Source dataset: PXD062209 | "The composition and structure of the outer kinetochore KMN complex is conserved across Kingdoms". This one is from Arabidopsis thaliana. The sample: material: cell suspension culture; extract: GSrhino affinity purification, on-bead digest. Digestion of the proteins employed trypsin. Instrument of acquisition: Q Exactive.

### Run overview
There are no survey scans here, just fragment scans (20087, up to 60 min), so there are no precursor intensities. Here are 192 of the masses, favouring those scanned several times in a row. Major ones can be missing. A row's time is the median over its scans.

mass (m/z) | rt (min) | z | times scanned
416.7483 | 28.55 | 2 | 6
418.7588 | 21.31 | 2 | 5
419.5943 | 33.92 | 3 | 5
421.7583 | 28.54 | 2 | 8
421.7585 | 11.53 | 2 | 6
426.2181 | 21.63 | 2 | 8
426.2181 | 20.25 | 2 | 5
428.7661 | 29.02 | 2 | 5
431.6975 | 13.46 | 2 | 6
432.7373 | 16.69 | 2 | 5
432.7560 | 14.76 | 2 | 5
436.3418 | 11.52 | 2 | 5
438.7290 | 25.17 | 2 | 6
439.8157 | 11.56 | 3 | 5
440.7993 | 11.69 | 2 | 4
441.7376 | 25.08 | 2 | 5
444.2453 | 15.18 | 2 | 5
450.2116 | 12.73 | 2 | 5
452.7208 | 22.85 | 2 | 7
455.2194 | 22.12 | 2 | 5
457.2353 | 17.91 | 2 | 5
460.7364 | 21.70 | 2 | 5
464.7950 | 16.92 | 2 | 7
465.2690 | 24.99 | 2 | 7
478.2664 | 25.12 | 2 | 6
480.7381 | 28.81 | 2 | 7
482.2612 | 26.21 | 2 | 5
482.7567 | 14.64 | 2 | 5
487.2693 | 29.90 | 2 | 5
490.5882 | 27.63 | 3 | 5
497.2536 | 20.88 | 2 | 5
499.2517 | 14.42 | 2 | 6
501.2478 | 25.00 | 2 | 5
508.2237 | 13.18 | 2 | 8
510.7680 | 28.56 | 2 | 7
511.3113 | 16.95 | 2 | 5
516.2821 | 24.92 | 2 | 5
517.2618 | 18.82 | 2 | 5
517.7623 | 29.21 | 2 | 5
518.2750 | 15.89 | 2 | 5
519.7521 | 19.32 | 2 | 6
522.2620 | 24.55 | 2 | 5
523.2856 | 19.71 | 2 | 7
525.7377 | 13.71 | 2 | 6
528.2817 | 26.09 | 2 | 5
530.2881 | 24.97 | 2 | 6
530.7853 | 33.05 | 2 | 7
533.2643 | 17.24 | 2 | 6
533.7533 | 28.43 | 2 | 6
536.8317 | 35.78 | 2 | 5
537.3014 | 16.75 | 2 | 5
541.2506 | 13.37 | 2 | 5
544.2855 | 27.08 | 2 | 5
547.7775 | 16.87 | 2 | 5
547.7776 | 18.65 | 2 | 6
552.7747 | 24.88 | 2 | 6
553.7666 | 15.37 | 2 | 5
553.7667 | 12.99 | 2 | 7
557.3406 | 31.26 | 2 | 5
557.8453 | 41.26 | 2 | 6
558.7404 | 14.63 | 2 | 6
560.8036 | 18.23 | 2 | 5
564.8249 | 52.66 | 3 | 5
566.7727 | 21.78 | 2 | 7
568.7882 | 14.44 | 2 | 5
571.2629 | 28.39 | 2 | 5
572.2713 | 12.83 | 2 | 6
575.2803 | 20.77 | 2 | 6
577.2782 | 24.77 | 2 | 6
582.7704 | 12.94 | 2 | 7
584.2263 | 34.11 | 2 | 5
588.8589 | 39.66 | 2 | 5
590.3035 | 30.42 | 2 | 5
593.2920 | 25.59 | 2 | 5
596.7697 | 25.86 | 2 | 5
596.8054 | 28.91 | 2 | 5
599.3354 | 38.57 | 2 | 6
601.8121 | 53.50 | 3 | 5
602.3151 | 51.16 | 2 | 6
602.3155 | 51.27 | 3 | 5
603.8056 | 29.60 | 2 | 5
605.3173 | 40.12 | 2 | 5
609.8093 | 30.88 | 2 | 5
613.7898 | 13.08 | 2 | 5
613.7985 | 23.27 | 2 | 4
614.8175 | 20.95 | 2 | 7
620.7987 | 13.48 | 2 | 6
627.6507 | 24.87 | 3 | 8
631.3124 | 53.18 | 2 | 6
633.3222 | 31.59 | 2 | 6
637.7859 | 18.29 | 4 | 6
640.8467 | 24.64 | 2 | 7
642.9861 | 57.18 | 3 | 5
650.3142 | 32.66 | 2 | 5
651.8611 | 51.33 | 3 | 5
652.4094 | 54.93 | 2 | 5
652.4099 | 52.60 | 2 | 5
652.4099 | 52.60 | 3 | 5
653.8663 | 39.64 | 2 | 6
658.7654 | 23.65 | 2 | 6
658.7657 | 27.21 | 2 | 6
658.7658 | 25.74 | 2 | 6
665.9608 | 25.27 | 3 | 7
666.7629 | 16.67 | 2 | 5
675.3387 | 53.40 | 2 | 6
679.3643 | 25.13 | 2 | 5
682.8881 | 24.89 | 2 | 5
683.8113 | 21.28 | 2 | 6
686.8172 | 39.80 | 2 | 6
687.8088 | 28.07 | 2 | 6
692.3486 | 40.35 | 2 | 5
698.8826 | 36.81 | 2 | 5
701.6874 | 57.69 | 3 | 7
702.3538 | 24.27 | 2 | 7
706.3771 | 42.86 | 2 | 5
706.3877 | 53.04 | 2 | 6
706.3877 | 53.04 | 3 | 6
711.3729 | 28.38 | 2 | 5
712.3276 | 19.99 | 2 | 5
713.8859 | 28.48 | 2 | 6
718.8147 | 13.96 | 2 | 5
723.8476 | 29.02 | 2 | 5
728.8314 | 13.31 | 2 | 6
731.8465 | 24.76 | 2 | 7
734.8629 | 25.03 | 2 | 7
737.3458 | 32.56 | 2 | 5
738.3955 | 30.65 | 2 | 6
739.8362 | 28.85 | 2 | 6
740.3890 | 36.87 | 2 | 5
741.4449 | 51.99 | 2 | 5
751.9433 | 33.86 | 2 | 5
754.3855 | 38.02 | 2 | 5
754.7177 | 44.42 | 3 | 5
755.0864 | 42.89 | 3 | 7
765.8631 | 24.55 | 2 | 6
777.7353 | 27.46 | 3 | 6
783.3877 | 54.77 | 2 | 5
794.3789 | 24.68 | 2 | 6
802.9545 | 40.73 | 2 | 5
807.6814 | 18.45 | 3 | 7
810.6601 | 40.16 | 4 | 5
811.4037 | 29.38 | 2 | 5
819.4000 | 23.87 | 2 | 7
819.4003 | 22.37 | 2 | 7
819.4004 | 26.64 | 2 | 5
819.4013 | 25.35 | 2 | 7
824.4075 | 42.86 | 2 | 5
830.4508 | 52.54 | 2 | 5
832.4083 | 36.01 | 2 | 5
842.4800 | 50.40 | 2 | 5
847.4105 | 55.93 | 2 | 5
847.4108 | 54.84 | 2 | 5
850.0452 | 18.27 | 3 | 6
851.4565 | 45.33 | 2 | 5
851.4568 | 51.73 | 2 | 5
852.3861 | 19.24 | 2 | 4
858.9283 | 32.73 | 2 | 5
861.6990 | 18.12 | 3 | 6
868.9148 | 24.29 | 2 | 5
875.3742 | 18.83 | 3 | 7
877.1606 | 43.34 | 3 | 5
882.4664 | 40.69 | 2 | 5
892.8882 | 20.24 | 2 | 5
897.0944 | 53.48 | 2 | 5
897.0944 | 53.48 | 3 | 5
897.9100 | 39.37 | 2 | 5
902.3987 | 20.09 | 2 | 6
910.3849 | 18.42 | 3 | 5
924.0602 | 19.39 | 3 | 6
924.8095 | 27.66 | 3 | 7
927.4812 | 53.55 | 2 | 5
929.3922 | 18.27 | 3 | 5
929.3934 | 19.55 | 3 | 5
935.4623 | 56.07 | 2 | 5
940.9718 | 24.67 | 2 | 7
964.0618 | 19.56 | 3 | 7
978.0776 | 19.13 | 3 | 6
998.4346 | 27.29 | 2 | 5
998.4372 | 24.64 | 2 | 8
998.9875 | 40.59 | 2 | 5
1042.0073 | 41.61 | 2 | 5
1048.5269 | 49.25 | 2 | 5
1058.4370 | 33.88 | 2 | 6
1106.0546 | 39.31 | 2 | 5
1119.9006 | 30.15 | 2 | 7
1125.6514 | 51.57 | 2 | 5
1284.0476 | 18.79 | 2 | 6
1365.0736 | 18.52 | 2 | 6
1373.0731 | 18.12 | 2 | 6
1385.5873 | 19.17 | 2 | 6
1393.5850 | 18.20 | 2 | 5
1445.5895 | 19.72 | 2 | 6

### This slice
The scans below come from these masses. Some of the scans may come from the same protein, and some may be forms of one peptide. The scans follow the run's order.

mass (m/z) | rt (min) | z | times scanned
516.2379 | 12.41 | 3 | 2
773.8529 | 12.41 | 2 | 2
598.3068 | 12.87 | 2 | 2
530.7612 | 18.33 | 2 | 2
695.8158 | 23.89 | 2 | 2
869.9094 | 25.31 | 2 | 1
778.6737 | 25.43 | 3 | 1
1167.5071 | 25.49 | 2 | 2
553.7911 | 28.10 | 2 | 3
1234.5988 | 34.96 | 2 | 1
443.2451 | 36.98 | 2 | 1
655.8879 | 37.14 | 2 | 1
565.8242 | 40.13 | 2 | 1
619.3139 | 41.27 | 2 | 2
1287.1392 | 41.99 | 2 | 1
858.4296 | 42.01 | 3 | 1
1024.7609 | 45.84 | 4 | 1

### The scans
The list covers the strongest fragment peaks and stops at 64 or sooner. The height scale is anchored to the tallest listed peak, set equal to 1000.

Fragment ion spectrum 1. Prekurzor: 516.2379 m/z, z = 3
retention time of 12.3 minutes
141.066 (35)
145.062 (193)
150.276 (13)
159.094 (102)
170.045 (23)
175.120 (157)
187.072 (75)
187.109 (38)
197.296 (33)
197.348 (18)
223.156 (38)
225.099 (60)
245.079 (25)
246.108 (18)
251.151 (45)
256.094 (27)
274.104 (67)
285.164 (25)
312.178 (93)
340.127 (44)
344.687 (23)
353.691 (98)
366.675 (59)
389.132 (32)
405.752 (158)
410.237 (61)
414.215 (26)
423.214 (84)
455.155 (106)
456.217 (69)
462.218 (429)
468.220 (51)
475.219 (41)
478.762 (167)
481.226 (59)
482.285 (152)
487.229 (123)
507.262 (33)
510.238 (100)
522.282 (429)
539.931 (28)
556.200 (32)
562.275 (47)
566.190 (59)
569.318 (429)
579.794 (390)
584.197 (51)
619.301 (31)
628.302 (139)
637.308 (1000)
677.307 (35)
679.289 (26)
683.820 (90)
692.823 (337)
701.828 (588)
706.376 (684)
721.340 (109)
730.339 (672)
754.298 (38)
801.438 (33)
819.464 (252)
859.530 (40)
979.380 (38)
Identified fragments: y1 +R = 175.120, y2 +H = 312.178, y4 +GI = 482.285, y5 +S = 569.318, y5(2+) = 285.164, y6 +H = 706.376, y6(2+) = 353.691, y7 +I = 819.464, y7(2+) = 410.237, y8(2+) +H = 478.762, y9(2+) +S = 522.282, y10(2+) +D = 579.794, y11(2+) +D = 637.308, y12(2+) +E = 701.828, y12(3+) = 468.220, y13(2+) +G = 730.339, y13(3+) = 487.229, b2 +SG = 145.062, b3 +E = 274.104, b4 +D = 389.132, y6-H2O(2+) = 344.687, y11-H2O(2+) = 628.302, y12-H2O(2+) = 692.823, y13-H2O(2+) = 721.340, b3-H2O = 256.094, a3 = 246.108, precursor-H2O(3+) = 510.238, GE internal = 187.072, HI-CO internal = 223.156, SH internal = 225.099, ED internal = 245.079, HI internal = 251.151, DSH internal = 340.127, DDSH internal = 455.155
Possible peptides:
  SGEDDSHIHSGIHR (99%)

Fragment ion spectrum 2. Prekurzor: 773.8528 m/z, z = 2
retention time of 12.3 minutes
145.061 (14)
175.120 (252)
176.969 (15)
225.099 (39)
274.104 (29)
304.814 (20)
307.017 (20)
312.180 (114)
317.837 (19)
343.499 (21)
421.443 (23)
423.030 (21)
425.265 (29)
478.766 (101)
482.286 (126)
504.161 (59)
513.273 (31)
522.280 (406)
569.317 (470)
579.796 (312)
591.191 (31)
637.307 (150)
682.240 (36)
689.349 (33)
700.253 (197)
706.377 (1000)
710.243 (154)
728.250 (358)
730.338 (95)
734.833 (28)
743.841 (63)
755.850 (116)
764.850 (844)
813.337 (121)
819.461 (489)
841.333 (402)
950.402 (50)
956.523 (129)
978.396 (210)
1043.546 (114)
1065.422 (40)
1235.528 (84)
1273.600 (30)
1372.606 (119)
The same neutral mass as scan 1, at another charge and at about the same time. Recurring here: scan 1's y5, y6, y7, y8(2+), y9(2+), y10(2+), y11(2+) and y13(2+).
Identified fragments: y1 +R = 175.120, y2 +H = 312.180, y3 +I = 425.265, y4 +G = 482.286, y5 +S = 569.317, y6 +H = 706.377, y7 +I = 819.461, y8 +H = 956.523, y8(2+) = 478.766, y9 +S = 1043.546, y9(2+) = 522.280, y10(2+) +D = 579.796, y11 +D = 1273.600, y11(2+) = 637.307, y13(2+) +GE = 730.338, b2 +SG = 145.061, b3 +E = 274.104, b5 +DD = 504.161, b6 +S = 591.191, b7 +H = 728.250, b8 +I = 841.333, b9 +H = 978.396, b10 +S = 1065.422, b12 +GI = 1235.528, b13 +H = 1372.606, y6-NH3 = 689.349, y9-H2O(2+) = 513.273, b7-H2O = 710.243, a7 = 700.253, a8 = 813.337, a9 = 950.402, precursor-H2O(2+) = 764.850, SH internal = 225.099
Possible peptides:
  SGEDDSHIHSGIHR (99%)

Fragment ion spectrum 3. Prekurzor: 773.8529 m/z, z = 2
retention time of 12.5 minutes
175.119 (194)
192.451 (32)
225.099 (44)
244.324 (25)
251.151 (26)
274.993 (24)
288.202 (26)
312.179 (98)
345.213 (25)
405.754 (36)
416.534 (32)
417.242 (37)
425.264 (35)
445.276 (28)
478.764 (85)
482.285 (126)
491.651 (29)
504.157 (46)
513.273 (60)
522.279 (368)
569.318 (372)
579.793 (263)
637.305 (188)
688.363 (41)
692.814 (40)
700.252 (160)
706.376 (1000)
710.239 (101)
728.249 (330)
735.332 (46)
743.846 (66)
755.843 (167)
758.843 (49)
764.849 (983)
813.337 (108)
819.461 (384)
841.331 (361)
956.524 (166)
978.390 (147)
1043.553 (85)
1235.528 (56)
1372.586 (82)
The same precursor as scan 2 and at about the same time. The peaks in common include that scan's y6, y7, y8, y8(2+), y9, y9(2+), y10(2+) and y11(2+).
Identified fragments: y1 +R = 175.119, y2 +H = 312.179, y3 +I = 425.264, y4 +G = 482.285, y5 +S = 569.318, y6 +H = 706.376, y7 +I = 819.461, y8 +H = 956.524, y8(2+) = 478.764, y9 +S = 1043.553, y9(2+) = 522.279, y10(2+) +D = 579.793, y11(2+) +D = 637.305, b5 = 504.157, b7 +SH = 728.249, b8 +I = 841.331, b9 +H = 978.390, b12 +SGI = 1235.528, b13 +H = 1372.586, y6-H2O = 688.363, y9-H2O(2+) = 513.273, b7-H2O = 710.239, a7 = 700.252, a8 = 813.337, precursor-H2O(2+) = 764.849, SH internal = 225.099, HI internal = 251.151
Possible peptides:
  SGEDDSHIHSGIHR (99%)

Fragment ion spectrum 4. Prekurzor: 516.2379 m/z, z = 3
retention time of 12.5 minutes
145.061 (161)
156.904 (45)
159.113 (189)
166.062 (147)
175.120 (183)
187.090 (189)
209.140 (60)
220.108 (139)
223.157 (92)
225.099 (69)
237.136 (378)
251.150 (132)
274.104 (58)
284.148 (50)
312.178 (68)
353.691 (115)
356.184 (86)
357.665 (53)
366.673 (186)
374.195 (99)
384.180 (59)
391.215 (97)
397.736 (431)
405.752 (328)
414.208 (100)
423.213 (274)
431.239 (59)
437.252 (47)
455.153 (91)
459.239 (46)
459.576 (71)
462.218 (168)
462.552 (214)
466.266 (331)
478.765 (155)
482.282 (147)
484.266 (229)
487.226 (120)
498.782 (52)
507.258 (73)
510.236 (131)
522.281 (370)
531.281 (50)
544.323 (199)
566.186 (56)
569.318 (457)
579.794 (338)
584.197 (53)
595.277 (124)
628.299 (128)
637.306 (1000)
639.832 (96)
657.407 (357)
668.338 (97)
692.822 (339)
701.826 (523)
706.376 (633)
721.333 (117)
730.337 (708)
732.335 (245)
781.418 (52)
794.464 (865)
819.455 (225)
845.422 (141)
Same precursor as scan 1 and at about the same time. The peaks in common include scan 1's y7, y8(2+), y9(2+), y10(2+), y11(2+), y12(2+), y13(2+) and y13(3+).
Identified fragments: y1 +R = 175.120, y2 +H = 312.178, y4 +GI = 482.282, y5 +S = 569.318, y6 +H = 706.376, y6(2+) = 353.691, y7 +I = 819.455, y8(2+) +H = 478.765, y9(2+) +S = 522.281, y10(2+) +D = 579.794, y11(2+) +D = 637.306, y12(2+) +E = 701.826, y13(2+) +G = 730.337, y13(3+) = 487.226, b2 +SG = 145.061, b3 +E = 274.104, y11-H2O(2+) = 628.299, y12-H2O(2+) = 692.822, y13-H2O(2+) = 721.333, precursor-H2O(3+) = 510.236, HI-CO internal = 223.157, SH internal = 225.099, HI internal = 251.150, DDSH internal = 455.153
Possible peptides:
  SGEDDSHIHSGIHR (99%)
Likely also present: SVIHTEM[Oxidation]AK (2+), giving b4 = 437.252, y5 = 595.277, y6 = 732.335, y7 = 845.422

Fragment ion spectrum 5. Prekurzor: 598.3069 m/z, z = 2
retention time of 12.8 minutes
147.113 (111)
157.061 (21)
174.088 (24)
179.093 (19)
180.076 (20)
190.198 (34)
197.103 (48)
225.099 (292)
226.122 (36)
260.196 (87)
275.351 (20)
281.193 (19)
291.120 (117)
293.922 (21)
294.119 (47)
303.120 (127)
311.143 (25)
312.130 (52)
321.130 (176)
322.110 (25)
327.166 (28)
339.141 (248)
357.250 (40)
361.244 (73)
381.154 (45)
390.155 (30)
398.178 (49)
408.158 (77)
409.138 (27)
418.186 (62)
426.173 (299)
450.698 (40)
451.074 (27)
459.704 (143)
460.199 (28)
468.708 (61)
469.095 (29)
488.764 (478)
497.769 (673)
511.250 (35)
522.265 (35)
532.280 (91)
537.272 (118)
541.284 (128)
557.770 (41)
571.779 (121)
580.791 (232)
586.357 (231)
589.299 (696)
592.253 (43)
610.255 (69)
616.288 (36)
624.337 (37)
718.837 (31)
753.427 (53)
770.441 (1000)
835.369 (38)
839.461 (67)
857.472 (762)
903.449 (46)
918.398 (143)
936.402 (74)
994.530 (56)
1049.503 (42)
Identified fragments: y1 +K = 147.113, y2 +I = 260.196, y3 +T = 361.244, y5 +PQ = 586.357, y7 +PS = 770.441, y8 +S = 857.472, y9 +H = 994.530, y9(2+) = 497.769, y10(2+) +S = 541.284, b3 +NSH = 339.141, b4 +S = 426.173, b6 +PS = 610.255, b8 +PQ = 835.369, b8(2+) = 418.186, b9(2+) +T = 468.708, b10 +I = 1049.503, y8-H2O = 839.461, y9-H2O(2+) = 488.764, y10-H2O(2+) = 532.280, b3-H2O = 321.130, b3-NH3 = 322.110, b4-H2O = 408.158, b6-H2O = 592.253, b9-H2O = 918.398, b9-H2O(2+) = 459.704, b9-NH3(2+) = 460.199, a2 = 174.088, a3 = 311.143, a4 = 398.178, precursor-H2O(2+) = 589.299, SH-CO internal = 197.103, SH internal = 225.099, SHS-H2O internal = 294.119, SHS internal = 312.130, PQT internal = 327.166, PSPQT internal = 511.250, PSPQTI internal = 624.337
Possible peptides:
  NSHSPSPQTIK (99%)

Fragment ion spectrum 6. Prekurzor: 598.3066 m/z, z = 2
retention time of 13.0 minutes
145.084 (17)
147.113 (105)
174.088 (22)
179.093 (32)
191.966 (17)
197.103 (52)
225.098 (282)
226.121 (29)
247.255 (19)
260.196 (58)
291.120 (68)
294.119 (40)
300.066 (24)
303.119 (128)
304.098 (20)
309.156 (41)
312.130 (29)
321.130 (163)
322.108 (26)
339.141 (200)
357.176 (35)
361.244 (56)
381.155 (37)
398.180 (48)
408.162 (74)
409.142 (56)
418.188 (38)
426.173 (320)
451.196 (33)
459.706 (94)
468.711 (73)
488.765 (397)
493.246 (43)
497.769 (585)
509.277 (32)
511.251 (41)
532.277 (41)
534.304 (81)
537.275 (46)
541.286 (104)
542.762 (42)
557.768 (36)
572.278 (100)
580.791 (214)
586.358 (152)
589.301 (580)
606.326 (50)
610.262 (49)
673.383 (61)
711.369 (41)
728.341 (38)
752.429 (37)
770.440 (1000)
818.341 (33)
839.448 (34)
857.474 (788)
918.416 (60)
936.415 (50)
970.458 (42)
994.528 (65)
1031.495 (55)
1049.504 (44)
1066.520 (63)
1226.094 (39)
The same precursor as scan 5 and at about the same time. The peaks in common include that scan's y2, y3, y5, y7, y8, y9, y9(2+) and y10(2+).
Identified fragments: y1 +K = 147.113, y2 +I = 260.196, y3 +T = 361.244, y5 +PQ = 586.358, y6 +S = 673.383, y7 +P = 770.440, y8 +S = 857.474, y9 +H = 994.528, y9(2+) = 497.769, y10(2+) +S = 541.286, b3 +NSH = 339.141, b4 +S = 426.173, b6 +PS = 610.262, b8(2+) +PQ = 418.188, b9 +T = 936.415, b9(2+) = 468.711, b10 +I = 1049.504, y7-H2O = 752.429, y9-H2O(2+) = 488.765, y10-H2O(2+) = 532.277, b3-H2O = 321.130, b4-H2O = 408.162, b4-NH3 = 409.142, b8-NH3 = 818.341, b9-H2O = 918.416, b9-H2O(2+) = 459.706, b10-H2O = 1031.495, a2 = 174.088, a4 = 398.180, precursor-H2O(2+) = 589.301, SH-CO internal = 197.103, SH internal = 225.098, PQ internal = 226.121, SHS-H2O internal = 294.119, SHS internal = 312.130, PSPQT internal = 511.251
Possible peptides:
  NSHSPSPQTIK (99%)

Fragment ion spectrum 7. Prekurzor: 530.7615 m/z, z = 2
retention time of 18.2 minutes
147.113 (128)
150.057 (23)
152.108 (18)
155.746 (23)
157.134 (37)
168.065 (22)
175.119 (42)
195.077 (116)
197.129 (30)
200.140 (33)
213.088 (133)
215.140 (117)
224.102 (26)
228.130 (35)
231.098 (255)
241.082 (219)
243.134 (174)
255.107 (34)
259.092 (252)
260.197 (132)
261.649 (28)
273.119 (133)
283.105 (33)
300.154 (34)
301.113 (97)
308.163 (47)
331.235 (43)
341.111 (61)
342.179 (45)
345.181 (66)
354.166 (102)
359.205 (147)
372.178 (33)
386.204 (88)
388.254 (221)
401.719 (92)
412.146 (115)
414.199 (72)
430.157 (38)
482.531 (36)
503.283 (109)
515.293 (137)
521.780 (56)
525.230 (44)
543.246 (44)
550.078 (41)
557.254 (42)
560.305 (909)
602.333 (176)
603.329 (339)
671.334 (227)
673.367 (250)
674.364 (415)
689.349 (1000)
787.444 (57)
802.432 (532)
Identified fragments: y1 +K = 147.113, y2 +I = 260.197, y3 +A = 331.235, y4 +G = 388.254, y5 +D = 503.283, y6 +G = 560.305, y7 +E = 689.349, y7(2+) = 345.181, y8 +L = 802.432, y8(2+) = 401.719, b2 +EE = 259.092, b3 +L = 372.178, y7-H2O = 671.334, b2-H2O = 241.082, b3-H2O = 354.166, a2 = 231.098, EL-CO internal = 215.140, EL internal = 243.134, LEG internal = 300.154, GDGA internal = 301.113
Possible peptides:
  EELEGDGAIK (99%)

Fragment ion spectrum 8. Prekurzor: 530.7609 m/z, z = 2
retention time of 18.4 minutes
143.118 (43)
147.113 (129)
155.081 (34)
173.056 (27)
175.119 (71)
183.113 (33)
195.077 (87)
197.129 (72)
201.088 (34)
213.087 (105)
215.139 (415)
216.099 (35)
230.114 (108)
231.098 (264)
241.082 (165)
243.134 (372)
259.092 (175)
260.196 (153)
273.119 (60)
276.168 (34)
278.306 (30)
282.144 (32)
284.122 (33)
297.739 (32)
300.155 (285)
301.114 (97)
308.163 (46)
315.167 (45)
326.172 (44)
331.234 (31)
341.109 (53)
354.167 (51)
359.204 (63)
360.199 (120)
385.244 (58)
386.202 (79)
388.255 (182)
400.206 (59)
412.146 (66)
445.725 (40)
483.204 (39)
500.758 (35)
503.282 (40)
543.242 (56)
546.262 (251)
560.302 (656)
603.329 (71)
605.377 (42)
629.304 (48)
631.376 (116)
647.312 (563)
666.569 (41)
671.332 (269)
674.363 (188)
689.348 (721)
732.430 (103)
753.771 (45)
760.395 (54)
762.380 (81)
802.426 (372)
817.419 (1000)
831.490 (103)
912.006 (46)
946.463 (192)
The same precursor as scan 7 and at about the same time. Shared peaks include that scan's y1, y2, y3, y4, y5, y6, y7 and y8.
Identified fragments: y1 +K = 147.113, y2 +I = 260.196, y3 +A = 331.234, y4 +G = 388.255, y5 +D = 503.282, y6 +G = 560.302, y7 +E = 689.348, y8 +L = 802.426, b2 +EE = 259.092, y7-H2O = 671.332, b2-H2O = 241.082, b3-H2O = 354.167, b4-H2O = 483.204, a2 = 231.098, GDGA internal = 301.114
Possible peptides:
  EELEGDGAIK (99%)
Likely also present: LEGLTGEGQR (2+), giving y1 = 175.119, b2 = 243.134, b3 = 300.155, y3 = 360.199, y5 = 546.262, y6 = 647.312, y7 = 760.395, y8 = 817.419, y9 = 946.463

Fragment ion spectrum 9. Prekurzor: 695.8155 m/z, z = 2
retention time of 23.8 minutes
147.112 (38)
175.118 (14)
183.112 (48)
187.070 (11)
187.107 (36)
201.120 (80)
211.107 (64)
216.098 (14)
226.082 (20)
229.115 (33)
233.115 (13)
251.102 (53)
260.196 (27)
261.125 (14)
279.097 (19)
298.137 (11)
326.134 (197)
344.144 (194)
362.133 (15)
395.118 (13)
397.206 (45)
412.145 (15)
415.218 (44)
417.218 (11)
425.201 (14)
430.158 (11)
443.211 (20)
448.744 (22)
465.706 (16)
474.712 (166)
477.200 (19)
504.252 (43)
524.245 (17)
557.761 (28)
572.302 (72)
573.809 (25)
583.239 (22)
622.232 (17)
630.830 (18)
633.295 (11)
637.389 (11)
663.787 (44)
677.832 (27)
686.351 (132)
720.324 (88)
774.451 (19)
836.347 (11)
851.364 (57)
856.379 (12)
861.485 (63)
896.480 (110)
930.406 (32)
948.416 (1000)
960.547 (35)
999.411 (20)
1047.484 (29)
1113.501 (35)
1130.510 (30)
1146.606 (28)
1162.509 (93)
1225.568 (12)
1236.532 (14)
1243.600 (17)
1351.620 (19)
Identified fragments: y1 +R = 175.118, y4 +GAN = 417.218, y5 +S = 504.252, y6 +E = 633.295, y7 +S = 720.324, y8 +M = 851.364, y9 +P = 948.416, y9(2+) = 474.712, y10 +V = 1047.484, y10(2+) = 524.245, y11 +D = 1162.509, b2 +EV = 229.115, b3 +D = 344.144, b4 +V = 443.211, y9-H2O = 930.406, y9-H2O(2+) = 465.706, b2-H2O = 211.107, b3-H2O = 326.134, b4-H2O = 425.201, a2 = 201.120, a4 = 415.218, SGA internal = 216.098
Possible peptides:
  EVDVPMSESGANR (99%)

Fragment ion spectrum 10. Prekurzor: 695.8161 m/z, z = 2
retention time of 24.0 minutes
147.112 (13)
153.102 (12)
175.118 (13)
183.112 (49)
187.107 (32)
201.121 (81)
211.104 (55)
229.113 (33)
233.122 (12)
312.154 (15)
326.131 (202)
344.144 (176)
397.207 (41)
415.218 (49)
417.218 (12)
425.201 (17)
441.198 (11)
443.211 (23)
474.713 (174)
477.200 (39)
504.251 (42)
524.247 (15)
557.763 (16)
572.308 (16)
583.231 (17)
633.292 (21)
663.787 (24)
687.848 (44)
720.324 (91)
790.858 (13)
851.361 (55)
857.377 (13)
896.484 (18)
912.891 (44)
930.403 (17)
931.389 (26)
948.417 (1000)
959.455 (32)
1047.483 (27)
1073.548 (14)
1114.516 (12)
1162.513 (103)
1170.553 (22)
Same precursor as scan 9 and at about the same time. The peaks in common include that scan's y6, y7, y8, y9, y9(2+), y10, y10(2+) and y11.
Identified fragments: y1 +R = 175.118, y4 +GAN = 417.218, y5 +S = 504.251, y6 +E = 633.292, y7 +S = 720.324, y8 +M = 851.361, y9 +P = 948.417, y9(2+) = 474.713, y10 +V = 1047.483, y10(2+) = 524.247, y11 +D = 1162.513, b3 +EVD = 344.144, b4 +V = 443.211, y9-H2O = 930.403, y9-NH3 = 931.389, b2-H2O = 211.104, b3-H2O = 326.131, b4-H2O = 425.201, a2 = 201.121, a4 = 415.218, DVP internal = 312.154
Possible peptides:
  EVDVPMSESGANR (99%)

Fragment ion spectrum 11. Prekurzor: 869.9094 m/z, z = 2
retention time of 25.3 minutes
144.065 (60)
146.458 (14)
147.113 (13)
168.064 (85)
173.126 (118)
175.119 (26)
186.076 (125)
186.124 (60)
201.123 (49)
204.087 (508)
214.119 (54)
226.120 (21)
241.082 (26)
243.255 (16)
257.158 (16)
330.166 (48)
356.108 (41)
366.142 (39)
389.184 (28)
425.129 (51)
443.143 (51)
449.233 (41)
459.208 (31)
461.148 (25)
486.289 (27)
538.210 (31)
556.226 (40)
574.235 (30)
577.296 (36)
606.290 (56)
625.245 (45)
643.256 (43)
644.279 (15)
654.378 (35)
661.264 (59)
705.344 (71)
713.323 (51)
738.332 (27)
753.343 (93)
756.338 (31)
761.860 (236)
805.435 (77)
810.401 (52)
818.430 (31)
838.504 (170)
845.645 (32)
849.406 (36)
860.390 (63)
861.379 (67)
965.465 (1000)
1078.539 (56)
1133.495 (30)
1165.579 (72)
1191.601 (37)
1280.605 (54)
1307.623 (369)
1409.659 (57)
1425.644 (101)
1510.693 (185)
Identified fragments: y1 +K = 147.113, y5 = 449.233, y6 +Q = 577.296, y7 +Q = 705.344, y9 +PY = 965.465, y10 +I = 1078.539, y11 +S = 1165.579, y12 +D = 1280.605, y13 +E = 1409.659, b2 +TV = 201.123, b3 +E = 330.166, b4 +E = 459.208, b5 +D = 574.235, b6 +S = 661.264, b5-H2O = 556.226, b6-H2O = 643.256, b7-H2O = 756.338, a2 = 173.126, PYQ internal = 389.184, EEDS internal = 461.148
Possible peptides:
  TVEEDSIPYQQGASSK (99%)

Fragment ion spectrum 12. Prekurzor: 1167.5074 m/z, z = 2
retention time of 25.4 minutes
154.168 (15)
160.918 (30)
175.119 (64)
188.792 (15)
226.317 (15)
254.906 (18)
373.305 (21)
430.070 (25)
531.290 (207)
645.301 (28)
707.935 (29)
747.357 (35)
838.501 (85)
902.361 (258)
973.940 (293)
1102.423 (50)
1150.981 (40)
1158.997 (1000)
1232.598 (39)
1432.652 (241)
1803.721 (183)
Identified fragments: y1 +R = 175.119, y4 +NLE = 531.290, y6 +TD = 747.357, y10 = 1232.598, y12 +AE = 1432.652, y16(2+) = 973.940, b8 = 902.361, b10 +AE = 1102.423, b16 = 1803.721, precursor-NH3(2+) = 1158.997
Possible peptides:
  NTGDRENDAEINEETDNLER (90%)

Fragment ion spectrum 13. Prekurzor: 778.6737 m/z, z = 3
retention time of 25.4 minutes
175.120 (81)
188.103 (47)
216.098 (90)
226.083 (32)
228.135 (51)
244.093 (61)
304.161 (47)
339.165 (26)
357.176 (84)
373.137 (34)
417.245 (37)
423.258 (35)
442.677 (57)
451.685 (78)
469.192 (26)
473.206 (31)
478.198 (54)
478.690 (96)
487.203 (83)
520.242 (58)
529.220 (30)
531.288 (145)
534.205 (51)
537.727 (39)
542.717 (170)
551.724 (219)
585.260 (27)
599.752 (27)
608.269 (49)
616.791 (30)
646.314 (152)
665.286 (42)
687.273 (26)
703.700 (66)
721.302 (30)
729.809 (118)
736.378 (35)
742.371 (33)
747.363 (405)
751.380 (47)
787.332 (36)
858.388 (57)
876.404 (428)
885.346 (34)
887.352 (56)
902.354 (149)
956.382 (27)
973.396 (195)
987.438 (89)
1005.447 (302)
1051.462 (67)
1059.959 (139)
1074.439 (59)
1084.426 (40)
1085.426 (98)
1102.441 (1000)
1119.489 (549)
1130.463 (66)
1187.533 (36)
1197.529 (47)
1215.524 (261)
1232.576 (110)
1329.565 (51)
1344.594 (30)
The same neutral mass as scan 12, at another charge and at about the same time. The peaks in common include scan 12's b8, b10, y1, y4, y6 and y10.
Identified fragments: y1 +R = 175.120, y2 +E = 304.161, y3 +L = 417.245, y4 +N = 531.288, y5 +D = 646.314, y6 +T = 747.363, y7 +E = 876.404, y8 +E = 1005.447, y9 +N = 1119.489, y10 +I = 1232.576, y10(2+) = 616.791, y18(2+) = 1059.959, b2 +NT = 216.098, b7 = 787.332, b8 +D = 902.354, b8(2+) = 451.685, b9 +A = 973.396, b9(2+) = 487.203, b10 +E = 1102.441, b10(2+) = 551.724, b11 +I = 1215.524, b11(2+) = 608.269, b12 +N = 1329.565, b12(2+) = 665.286, b13(2+) +E = 729.809, y7-H2O = 858.388, y8-H2O = 987.438, y11-NH3 = 1344.594, b8-H2O(2+) = 442.677, b9-H2O(2+) = 478.198, b9-NH3(2+) = 478.690, b10-H2O = 1084.426, b10-H2O(2+) = 542.717, b11-NH3(2+) = 599.752, a2 = 188.103, a10 = 1074.439, a11 = 1187.533, EN-H2O internal = 226.083, IN internal = 228.135, EN internal = 244.093, EIN-H2O internal = 339.165, EIN internal = 357.176, NEE internal = 373.137
Possible peptides:
  NTGDRENDAEINEETDNLER (99%)

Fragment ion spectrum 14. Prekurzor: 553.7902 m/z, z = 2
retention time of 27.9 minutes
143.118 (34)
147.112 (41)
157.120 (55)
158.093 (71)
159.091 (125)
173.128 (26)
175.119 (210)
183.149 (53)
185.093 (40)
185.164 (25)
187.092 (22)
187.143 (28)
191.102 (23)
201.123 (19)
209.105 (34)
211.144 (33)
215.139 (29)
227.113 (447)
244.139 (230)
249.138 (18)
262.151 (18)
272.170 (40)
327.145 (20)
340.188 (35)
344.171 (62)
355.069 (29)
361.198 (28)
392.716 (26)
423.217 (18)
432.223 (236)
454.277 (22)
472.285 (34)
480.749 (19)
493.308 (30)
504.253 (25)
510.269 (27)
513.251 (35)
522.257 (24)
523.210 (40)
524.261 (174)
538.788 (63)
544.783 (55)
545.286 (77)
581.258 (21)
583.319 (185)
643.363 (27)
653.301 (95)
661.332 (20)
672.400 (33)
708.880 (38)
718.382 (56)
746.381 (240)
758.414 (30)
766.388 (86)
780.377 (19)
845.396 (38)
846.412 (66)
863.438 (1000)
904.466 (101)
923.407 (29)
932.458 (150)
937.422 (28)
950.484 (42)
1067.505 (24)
Identified fragments: y1 +R = 175.119, y2 +W = 361.198, y3 +Y = 524.261, y4 +E = 653.301, y5 +L = 766.388, y6 +P = 863.438, y6(2+) = 432.223, y7(2+) +R = 510.269, b2 +SR = 244.139, b4 +PL = 454.277, b5 +E = 583.319, b6 +Y = 746.381, b7 +W = 932.458, y1-NH3 = 158.093, y2-NH3 = 344.171, y6-NH3 = 846.412, y6-H2O(2+) = 423.217, b2-NH3 = 227.113, a6 = 718.382, a7 = 904.466, precursor-H2O(2+) = 544.783, PL-CO internal = 183.149, PL internal = 211.144, PLE internal = 340.188, immonium W = 159.091
Possible peptides:
  SRPLEYWR (99%)

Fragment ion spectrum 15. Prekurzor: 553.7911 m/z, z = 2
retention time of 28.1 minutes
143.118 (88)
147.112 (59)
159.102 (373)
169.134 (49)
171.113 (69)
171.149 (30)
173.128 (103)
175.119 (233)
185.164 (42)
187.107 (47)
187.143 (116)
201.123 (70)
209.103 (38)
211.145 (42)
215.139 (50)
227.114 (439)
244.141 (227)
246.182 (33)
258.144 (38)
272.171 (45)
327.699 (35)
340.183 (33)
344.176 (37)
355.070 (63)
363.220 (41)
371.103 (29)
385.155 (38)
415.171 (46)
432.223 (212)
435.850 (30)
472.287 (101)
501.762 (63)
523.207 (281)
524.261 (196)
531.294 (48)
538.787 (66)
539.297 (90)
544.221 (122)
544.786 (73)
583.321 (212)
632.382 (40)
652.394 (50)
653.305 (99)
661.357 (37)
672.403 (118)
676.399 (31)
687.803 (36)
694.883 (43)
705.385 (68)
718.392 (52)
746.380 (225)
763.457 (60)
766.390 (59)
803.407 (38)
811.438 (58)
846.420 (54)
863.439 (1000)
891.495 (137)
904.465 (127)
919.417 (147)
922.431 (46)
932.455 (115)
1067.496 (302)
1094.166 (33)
Same precursor as scan 14 and at about the same time. Recurring here: scan 14's b6, b7, y1, y3, y4, y5, y6 and y6(2+).
Identified fragments: y1 +R = 175.119, y3 +YW = 524.261, y4 +E = 653.305, y5 +L = 766.390, y6 +P = 863.439, y6(2+) = 432.223, b2 +SR = 244.141, b5 +PLE = 583.321, b6 +Y = 746.380, b7 +W = 932.455, y2-NH3 = 344.176, y6-NH3 = 846.420, y7-NH3(2+) = 501.762, b2-NH3 = 227.114, a6 = 718.392, a7 = 904.465, precursor-H2O(2+) = 544.786, PL internal = 211.145
Possible peptides:
  SRPLEYWR (99%)

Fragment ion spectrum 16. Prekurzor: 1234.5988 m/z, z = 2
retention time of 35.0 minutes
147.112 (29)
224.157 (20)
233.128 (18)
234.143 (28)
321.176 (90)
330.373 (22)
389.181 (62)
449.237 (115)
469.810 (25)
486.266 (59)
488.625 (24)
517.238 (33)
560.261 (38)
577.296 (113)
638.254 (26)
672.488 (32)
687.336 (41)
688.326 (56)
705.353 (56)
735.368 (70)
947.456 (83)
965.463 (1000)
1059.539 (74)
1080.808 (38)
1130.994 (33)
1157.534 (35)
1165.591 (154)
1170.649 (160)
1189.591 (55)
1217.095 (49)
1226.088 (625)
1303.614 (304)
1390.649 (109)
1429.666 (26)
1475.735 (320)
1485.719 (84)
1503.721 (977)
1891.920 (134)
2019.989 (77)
Compared with scan 11, this peptide measures about 729.38 Da heavier. Recurring here: that scan's y1, y5, y6, y7, y9 and y11. Shifted by that mass: scan 11's b3 to 1059.539 (b9 here), b5 to 1303.614 (b11 here), b6 to 1390.649 (b12 here).
Identified fragments: y1 +K = 147.112, y2 +S = 234.143, y3 +S = 321.176, y5 +GA = 449.237, y6 +Q = 577.296, y7 +Q = 705.353, y9 +PY = 965.463, y11 +SI = 1165.591, b4 = 486.266, b9 = 1059.539, b11 +ED = 1303.614, b12 +S = 1390.649, b13 +I = 1503.721, b16 +PYQ = 1891.920, b17 +Q = 2019.989, y6-NH3 = 560.261, y7-H2O = 687.336, y7-NH3 = 688.326, y9-H2O = 947.456, b13-H2O = 1485.719, a13 = 1475.735, precursor-NH3(2+) = 1226.088, PYQ internal = 389.181, PYQQ internal = 517.238
Possible peptides:
  EVTRPFTVEEDSIPYQQGASSK (99%)

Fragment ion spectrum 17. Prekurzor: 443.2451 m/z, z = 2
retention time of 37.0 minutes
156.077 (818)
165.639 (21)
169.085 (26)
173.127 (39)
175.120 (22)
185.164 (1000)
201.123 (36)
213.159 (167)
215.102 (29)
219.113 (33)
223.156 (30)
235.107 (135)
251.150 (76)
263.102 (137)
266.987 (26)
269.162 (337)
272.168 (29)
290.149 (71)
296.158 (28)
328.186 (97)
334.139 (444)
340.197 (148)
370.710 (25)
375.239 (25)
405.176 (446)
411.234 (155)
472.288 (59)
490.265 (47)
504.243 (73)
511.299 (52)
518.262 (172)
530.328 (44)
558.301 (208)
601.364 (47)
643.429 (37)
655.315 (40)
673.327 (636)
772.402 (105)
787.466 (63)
Identified fragments: y1 +H = 156.077, y2 +L = 269.162, y3 +A = 340.197, y4 +A = 411.234, y5 +F = 558.301, y6 +D = 673.327, y7 +V = 772.402, b2 +LV = 213.159, b3 +D = 328.186, y2-H2O = 251.150, y6-H2O = 655.315, a2 = 185.164, VD internal = 215.102, FA internal = 219.113, DF-CO internal = 235.107, DF internal = 263.102, FAA internal = 290.149, DFA internal = 334.139, DFAA internal = 405.176
Possible peptides:
  LVDFAALH (99%)

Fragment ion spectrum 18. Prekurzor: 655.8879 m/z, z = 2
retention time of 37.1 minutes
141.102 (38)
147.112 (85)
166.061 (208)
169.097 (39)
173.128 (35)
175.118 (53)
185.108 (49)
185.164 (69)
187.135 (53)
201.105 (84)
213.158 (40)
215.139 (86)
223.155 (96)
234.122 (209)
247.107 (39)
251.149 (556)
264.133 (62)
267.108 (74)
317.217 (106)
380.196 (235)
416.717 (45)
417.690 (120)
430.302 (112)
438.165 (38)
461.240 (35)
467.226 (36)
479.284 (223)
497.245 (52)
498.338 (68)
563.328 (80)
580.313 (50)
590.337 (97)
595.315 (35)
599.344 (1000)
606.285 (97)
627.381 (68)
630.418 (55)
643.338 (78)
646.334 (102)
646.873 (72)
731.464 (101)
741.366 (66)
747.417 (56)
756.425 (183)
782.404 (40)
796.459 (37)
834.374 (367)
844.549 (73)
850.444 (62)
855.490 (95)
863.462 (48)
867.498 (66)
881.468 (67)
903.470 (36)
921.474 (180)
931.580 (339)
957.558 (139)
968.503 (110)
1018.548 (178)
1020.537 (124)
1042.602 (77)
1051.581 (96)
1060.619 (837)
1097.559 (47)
Identified fragments: y1 +K = 147.112, y3 +GI = 317.217, y4 +I = 430.302, y6 +TV = 630.418, y7 +T = 731.464, y8 +L = 844.549, y9 +S = 931.580, y10 +E = 1060.619, y11(2+) +H = 599.344, b2 +IH = 251.149, b3 +E = 380.196, b4 +S = 467.226, b5 +L = 580.313, b7 +TT = 782.404, b8 +V = 881.468, b10 +IG = 1051.581, y10-H2O = 1042.602, y11-H2O(2+) = 590.337, b8-H2O = 863.462, a2 = 223.155, precursor-H2O(2+) = 646.873, VI-CO internal = 185.164, VI internal = 213.158, LT internal = 215.139, HE internal = 267.108
Possible peptides:
  IHESLTTVIGIK (99%)
Likely also present: QYYVEEPLLR (2+), giving y1 = 175.118, y4 = 498.338, y5 = 627.381, y6 = 756.425, y7 = 855.490, y8 = 1018.548

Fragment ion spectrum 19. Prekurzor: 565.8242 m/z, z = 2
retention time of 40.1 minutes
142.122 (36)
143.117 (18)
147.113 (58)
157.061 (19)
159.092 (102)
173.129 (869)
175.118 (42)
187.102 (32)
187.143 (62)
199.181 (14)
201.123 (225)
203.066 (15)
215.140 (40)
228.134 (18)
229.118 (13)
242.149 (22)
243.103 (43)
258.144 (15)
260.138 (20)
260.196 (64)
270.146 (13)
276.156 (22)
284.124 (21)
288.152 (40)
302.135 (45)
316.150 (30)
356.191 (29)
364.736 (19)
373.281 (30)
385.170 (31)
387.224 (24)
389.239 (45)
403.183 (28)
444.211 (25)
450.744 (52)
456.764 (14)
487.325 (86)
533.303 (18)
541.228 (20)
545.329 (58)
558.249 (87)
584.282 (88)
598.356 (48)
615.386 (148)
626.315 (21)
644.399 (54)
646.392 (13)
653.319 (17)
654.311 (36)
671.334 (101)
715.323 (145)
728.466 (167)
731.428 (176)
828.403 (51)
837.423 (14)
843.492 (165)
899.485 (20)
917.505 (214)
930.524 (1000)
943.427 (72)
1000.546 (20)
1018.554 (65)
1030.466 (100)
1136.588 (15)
Identified fragments: y1 +K = 147.113, y2 +L = 260.196, y3 +I = 373.281, y4 +N = 487.325, y5 +Q = 615.386, y6 +I = 728.466, y6(2+) = 364.736, y7 +D = 843.492, y8 +S = 930.524, b2 +SL = 201.123, b3 +S = 288.152, b4 +D = 403.183, y5-NH3 = 598.356, y8-H2O(2+) = 456.764, b3-H2O = 270.146, b4-H2O = 385.170, b6-H2O = 626.315, a2 = 173.129, SD internal = 203.066, NI internal = 228.134, DI internal = 229.118, IQ internal = 242.149, LSD internal = 316.150, IQN internal = 356.191, SDIQ internal = 444.211
Possible peptides:
  SLSDIQNILK (99%)

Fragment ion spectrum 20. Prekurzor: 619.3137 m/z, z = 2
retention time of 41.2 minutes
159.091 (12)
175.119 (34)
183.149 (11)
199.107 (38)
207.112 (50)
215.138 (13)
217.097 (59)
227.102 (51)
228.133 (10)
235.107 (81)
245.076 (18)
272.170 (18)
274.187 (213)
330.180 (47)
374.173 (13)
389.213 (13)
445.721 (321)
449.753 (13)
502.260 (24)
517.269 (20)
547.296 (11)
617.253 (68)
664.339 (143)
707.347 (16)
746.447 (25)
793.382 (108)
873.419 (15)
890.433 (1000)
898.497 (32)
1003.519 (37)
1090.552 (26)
Identified fragments: y1 +R = 175.119, y2 +V = 274.187, y3 +D = 389.213, y4 +Q = 517.269, y5 +F = 664.339, y6 +E = 793.382, y7 +P = 890.433, y7(2+) = 445.721, y8 +I = 1003.519, y8(2+) = 502.260, y9 +S = 1090.552, b2 +FS = 235.107, b2-H2O = 217.097, b3-H2O = 330.180, a2 = 207.112, PE-CO internal = 199.107, PE internal = 227.102, PEF internal = 374.173, PEFQD internal = 617.253
Possible peptides:
  FSIPEFQDVR (99%)

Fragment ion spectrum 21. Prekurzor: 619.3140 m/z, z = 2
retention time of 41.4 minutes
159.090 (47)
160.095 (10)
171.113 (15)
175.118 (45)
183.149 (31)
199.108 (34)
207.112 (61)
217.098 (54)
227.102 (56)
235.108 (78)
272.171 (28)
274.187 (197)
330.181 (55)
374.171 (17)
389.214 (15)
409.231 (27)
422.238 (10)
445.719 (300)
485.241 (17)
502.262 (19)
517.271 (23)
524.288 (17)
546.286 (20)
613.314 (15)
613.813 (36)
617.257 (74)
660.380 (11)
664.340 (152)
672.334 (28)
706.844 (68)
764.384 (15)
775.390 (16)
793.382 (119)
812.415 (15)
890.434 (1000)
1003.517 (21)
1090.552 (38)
Same precursor as scan 20 and at about the same time. The peaks in common include that scan's y4, y5, y6, y7, y7(2+), y8, y8(2+) and y9.
Identified fragments: y1 +R = 175.118, y2 +V = 274.187, y3 +D = 389.214, y4 +Q = 517.271, y5 +F = 664.340, y6 +E = 793.382, y7 +P = 890.434, y7(2+) = 445.719, y8 +I = 1003.517, y8(2+) = 502.262, y9 +S = 1090.552, b2 +FS = 235.108, b2-H2O = 217.098, b3-H2O = 330.181, a2 = 207.112, PE-CO internal = 199.108, PE internal = 227.102, PEF internal = 374.171, PEFQD internal = 617.257
Possible peptides:
  FSIPEFQDVR (99%)

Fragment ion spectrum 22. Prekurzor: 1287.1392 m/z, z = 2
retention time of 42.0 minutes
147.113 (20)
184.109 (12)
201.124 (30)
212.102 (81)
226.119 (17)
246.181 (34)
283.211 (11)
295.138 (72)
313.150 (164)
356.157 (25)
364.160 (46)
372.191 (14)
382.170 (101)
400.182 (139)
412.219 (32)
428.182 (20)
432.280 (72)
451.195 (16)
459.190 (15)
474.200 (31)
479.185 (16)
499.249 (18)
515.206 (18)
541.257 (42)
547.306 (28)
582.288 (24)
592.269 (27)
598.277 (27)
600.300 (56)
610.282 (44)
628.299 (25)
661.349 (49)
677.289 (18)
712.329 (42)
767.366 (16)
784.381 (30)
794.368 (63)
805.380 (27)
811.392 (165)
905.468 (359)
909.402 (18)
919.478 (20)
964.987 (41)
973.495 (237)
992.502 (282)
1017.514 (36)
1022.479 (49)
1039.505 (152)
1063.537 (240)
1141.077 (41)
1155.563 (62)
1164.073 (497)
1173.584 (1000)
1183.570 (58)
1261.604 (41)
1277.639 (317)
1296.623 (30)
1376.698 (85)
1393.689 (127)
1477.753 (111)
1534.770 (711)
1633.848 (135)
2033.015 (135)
Identified fragments: y1 +K = 147.113, y2 +V = 246.181, y4 +SV = 432.280, y5 +D = 547.306, y6 +N = 661.349, y8 +PF = 905.468, y9 +S = 992.502, y10 +A = 1063.537, y12 +DV = 1277.639, y13 +V = 1376.698, y14 +T = 1477.753, y15 +G = 1534.770, y16 +V = 1633.848, y19(2+) +PTN = 973.495, y20 +S = 2033.015, b5 = 541.257, b6 +S = 628.299, b10 = 1039.505, b13 +GTV = 1296.623, y19-NH3(2+) = 964.987, y23-H2O(2+) = 1164.073, b6-H2O = 610.282, b10-NH3 = 1022.479, a2 = 201.124, a6 = 600.300, PN-CO internal = 184.109, PN internal = 212.102, PNT-H2O internal = 295.138, PNT internal = 313.150, PNTS internal = 400.182, PTNV internal = 412.219, PFND internal = 474.200, PNTSPT internal = 598.277
Possible peptides:
  DIPNTSPTNVGTVDVASPFNDSVVK (99%)

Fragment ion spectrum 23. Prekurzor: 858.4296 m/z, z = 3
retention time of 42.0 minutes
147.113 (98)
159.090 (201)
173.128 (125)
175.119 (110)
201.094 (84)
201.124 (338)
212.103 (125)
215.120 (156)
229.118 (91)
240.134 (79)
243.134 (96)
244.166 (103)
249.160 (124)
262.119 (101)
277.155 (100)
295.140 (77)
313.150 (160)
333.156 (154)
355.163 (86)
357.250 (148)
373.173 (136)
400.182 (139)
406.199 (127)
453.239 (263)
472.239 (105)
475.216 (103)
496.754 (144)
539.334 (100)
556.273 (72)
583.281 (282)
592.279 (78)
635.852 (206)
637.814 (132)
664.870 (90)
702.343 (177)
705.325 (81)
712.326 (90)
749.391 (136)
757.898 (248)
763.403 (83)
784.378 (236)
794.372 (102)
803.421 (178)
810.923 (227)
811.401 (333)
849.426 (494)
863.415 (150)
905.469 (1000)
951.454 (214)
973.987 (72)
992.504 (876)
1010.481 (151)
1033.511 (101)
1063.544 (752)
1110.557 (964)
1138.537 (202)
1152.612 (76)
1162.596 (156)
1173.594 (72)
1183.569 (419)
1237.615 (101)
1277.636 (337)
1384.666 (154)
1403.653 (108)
The same neutral mass as scan 22, in a different charge state and at about the same time. The peaks in common include that scan's y1, y8, y9, y10 and y12.
Identified fragments: y1 +K = 147.113, y3(2+) +VV = 173.128, y8 = 905.469, y8(2+) = 453.239, y9 +S = 992.504, y9(2+) = 496.754, y10 +A = 1063.544, y12 +DV = 1277.636, b2 +DI = 229.118, a2 = 201.124, PNT-H2O internal = 295.140, PNT internal = 313.150, GTVD internal = 373.173, PNTS internal = 400.182
Possible peptides:
  DIPNTSPTNVGTVDVASPFNDSVVK (90%)

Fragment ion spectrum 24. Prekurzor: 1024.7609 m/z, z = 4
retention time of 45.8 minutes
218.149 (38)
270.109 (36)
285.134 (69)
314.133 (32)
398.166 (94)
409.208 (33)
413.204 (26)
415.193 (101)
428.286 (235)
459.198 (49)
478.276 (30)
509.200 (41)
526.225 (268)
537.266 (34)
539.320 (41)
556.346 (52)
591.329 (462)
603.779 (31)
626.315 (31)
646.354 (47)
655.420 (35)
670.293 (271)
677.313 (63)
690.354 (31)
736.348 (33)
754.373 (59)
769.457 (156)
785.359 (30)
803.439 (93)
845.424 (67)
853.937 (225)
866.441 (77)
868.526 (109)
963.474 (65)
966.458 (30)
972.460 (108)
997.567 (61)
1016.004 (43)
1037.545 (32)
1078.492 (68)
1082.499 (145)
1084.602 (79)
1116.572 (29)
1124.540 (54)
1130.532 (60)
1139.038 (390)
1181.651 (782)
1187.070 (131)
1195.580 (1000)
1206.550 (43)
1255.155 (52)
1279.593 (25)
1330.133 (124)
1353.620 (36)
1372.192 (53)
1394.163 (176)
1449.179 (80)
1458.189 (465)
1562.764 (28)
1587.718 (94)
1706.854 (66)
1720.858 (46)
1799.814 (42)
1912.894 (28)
Identified fragments: y2 +AK = 218.149, y4 +PI = 428.286, y5 +Q = 556.346, y7 +NV = 769.457, y8 +V = 868.526, y9 +E = 997.567, y10 +S = 1084.602, y11 +P = 1181.651, y11(2+) = 591.329, y16 = 1706.854, y16(2+) = 853.937, y23(2+) = 1255.155, y25(2+) +SF = 1372.192, b2 +HF = 285.134, b4 +SS = 459.198, b6 +PN = 670.293, b9 +PPV = 963.474, b10 +D = 1078.492, b11 +Q = 1206.550, b11(2+) = 603.779, b12 +F = 1353.620, b12(2+) = 677.313, b14 +SF = 1587.718, b16 +PD = 1799.814, b17 +I = 1912.894, b19(2+) +HN = 1082.499, b20(2+) +L = 1139.038, b21(2+) +L = 1195.580, b24(2+) +PGD = 1330.133, b25(2+) +Q = 1394.163, b26(2+) +Q = 1458.189, b26(3+) = 972.460, y5-NH3 = 539.320, y12-H2O(2+) = 646.354, y16-NH3(2+) = 845.424, b14-H2O(2+) = 785.359, b20-NH3(2+) = 1130.532, b21-NH3(2+) = 1187.070, b26-H2O(2+) = 1449.179, PGD internal = 270.109, PSE internal = 314.133, PGDQ internal = 398.166, PPVD internal = 409.208, PSEV internal = 413.204, IHNL internal = 478.276, PGDQQ internal = 526.225, PPVDQ internal = 537.266, PSEVNV internal = 626.315, PDIHNL internal = 690.354
Possible peptides:
  HFSSPNPPVDQFSFPDIHNLLPGDQQPSEVNVQPIAK (99%)

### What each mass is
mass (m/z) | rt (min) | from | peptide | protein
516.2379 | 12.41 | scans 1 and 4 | SGEDDSHIHSGIHR | CENPC
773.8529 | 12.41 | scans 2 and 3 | SGEDDSHIHSGIHR | CENPC
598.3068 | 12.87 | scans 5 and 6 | NSHSPSPQTIK | CENPC
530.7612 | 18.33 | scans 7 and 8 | EELEGDGAIK | CENPC
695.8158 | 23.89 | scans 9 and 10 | EVDVPMSESGANR | CENPC
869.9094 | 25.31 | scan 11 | TVEEDSIPYQQGASSK | CENPC
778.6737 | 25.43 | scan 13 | NTGDRENDAEINEETDNLER | CENPC
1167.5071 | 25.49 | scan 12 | NTGDRENDAEINEETDNLER | CENPC
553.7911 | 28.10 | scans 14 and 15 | SRPLEYWR | CENPC
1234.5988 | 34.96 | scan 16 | EVTRPFTVEEDSIPYQQGASSK | CENPC
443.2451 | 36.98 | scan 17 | LVDFAALH | CENPC
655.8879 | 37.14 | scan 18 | IHESLTTVIGIK | CENPC
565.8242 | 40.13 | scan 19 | SLSDIQNILK | CENPC
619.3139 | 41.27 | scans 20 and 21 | FSIPEFQDVR | CENPC
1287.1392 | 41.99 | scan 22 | DIPNTSPTNVGTVDVASPFNDSVVK | CENPC
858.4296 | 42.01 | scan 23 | DIPNTSPTNVGTVDVASPFNDSVVK | CENPC
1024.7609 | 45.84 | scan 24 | HFSSPNPPVDQFSFPDIHNLLPGDQQPSEVNVQPIAK | CENPC

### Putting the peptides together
- Scans 1, 2, 3, 4, 5, 6, 7, 8, 9, 10, 11, 12, 13, 14, 15, 16, 17, 18, 19, 20, 21, 22, 23 and 24: 14 peptides of Centromere protein C (CENPC, Q66LG9). These scans cover residues 244-253, 269-278, 294-303, 313-385, 387-400, 437-469, 477-498, 644-651, 660-671 and 698-705 of its 705 residues.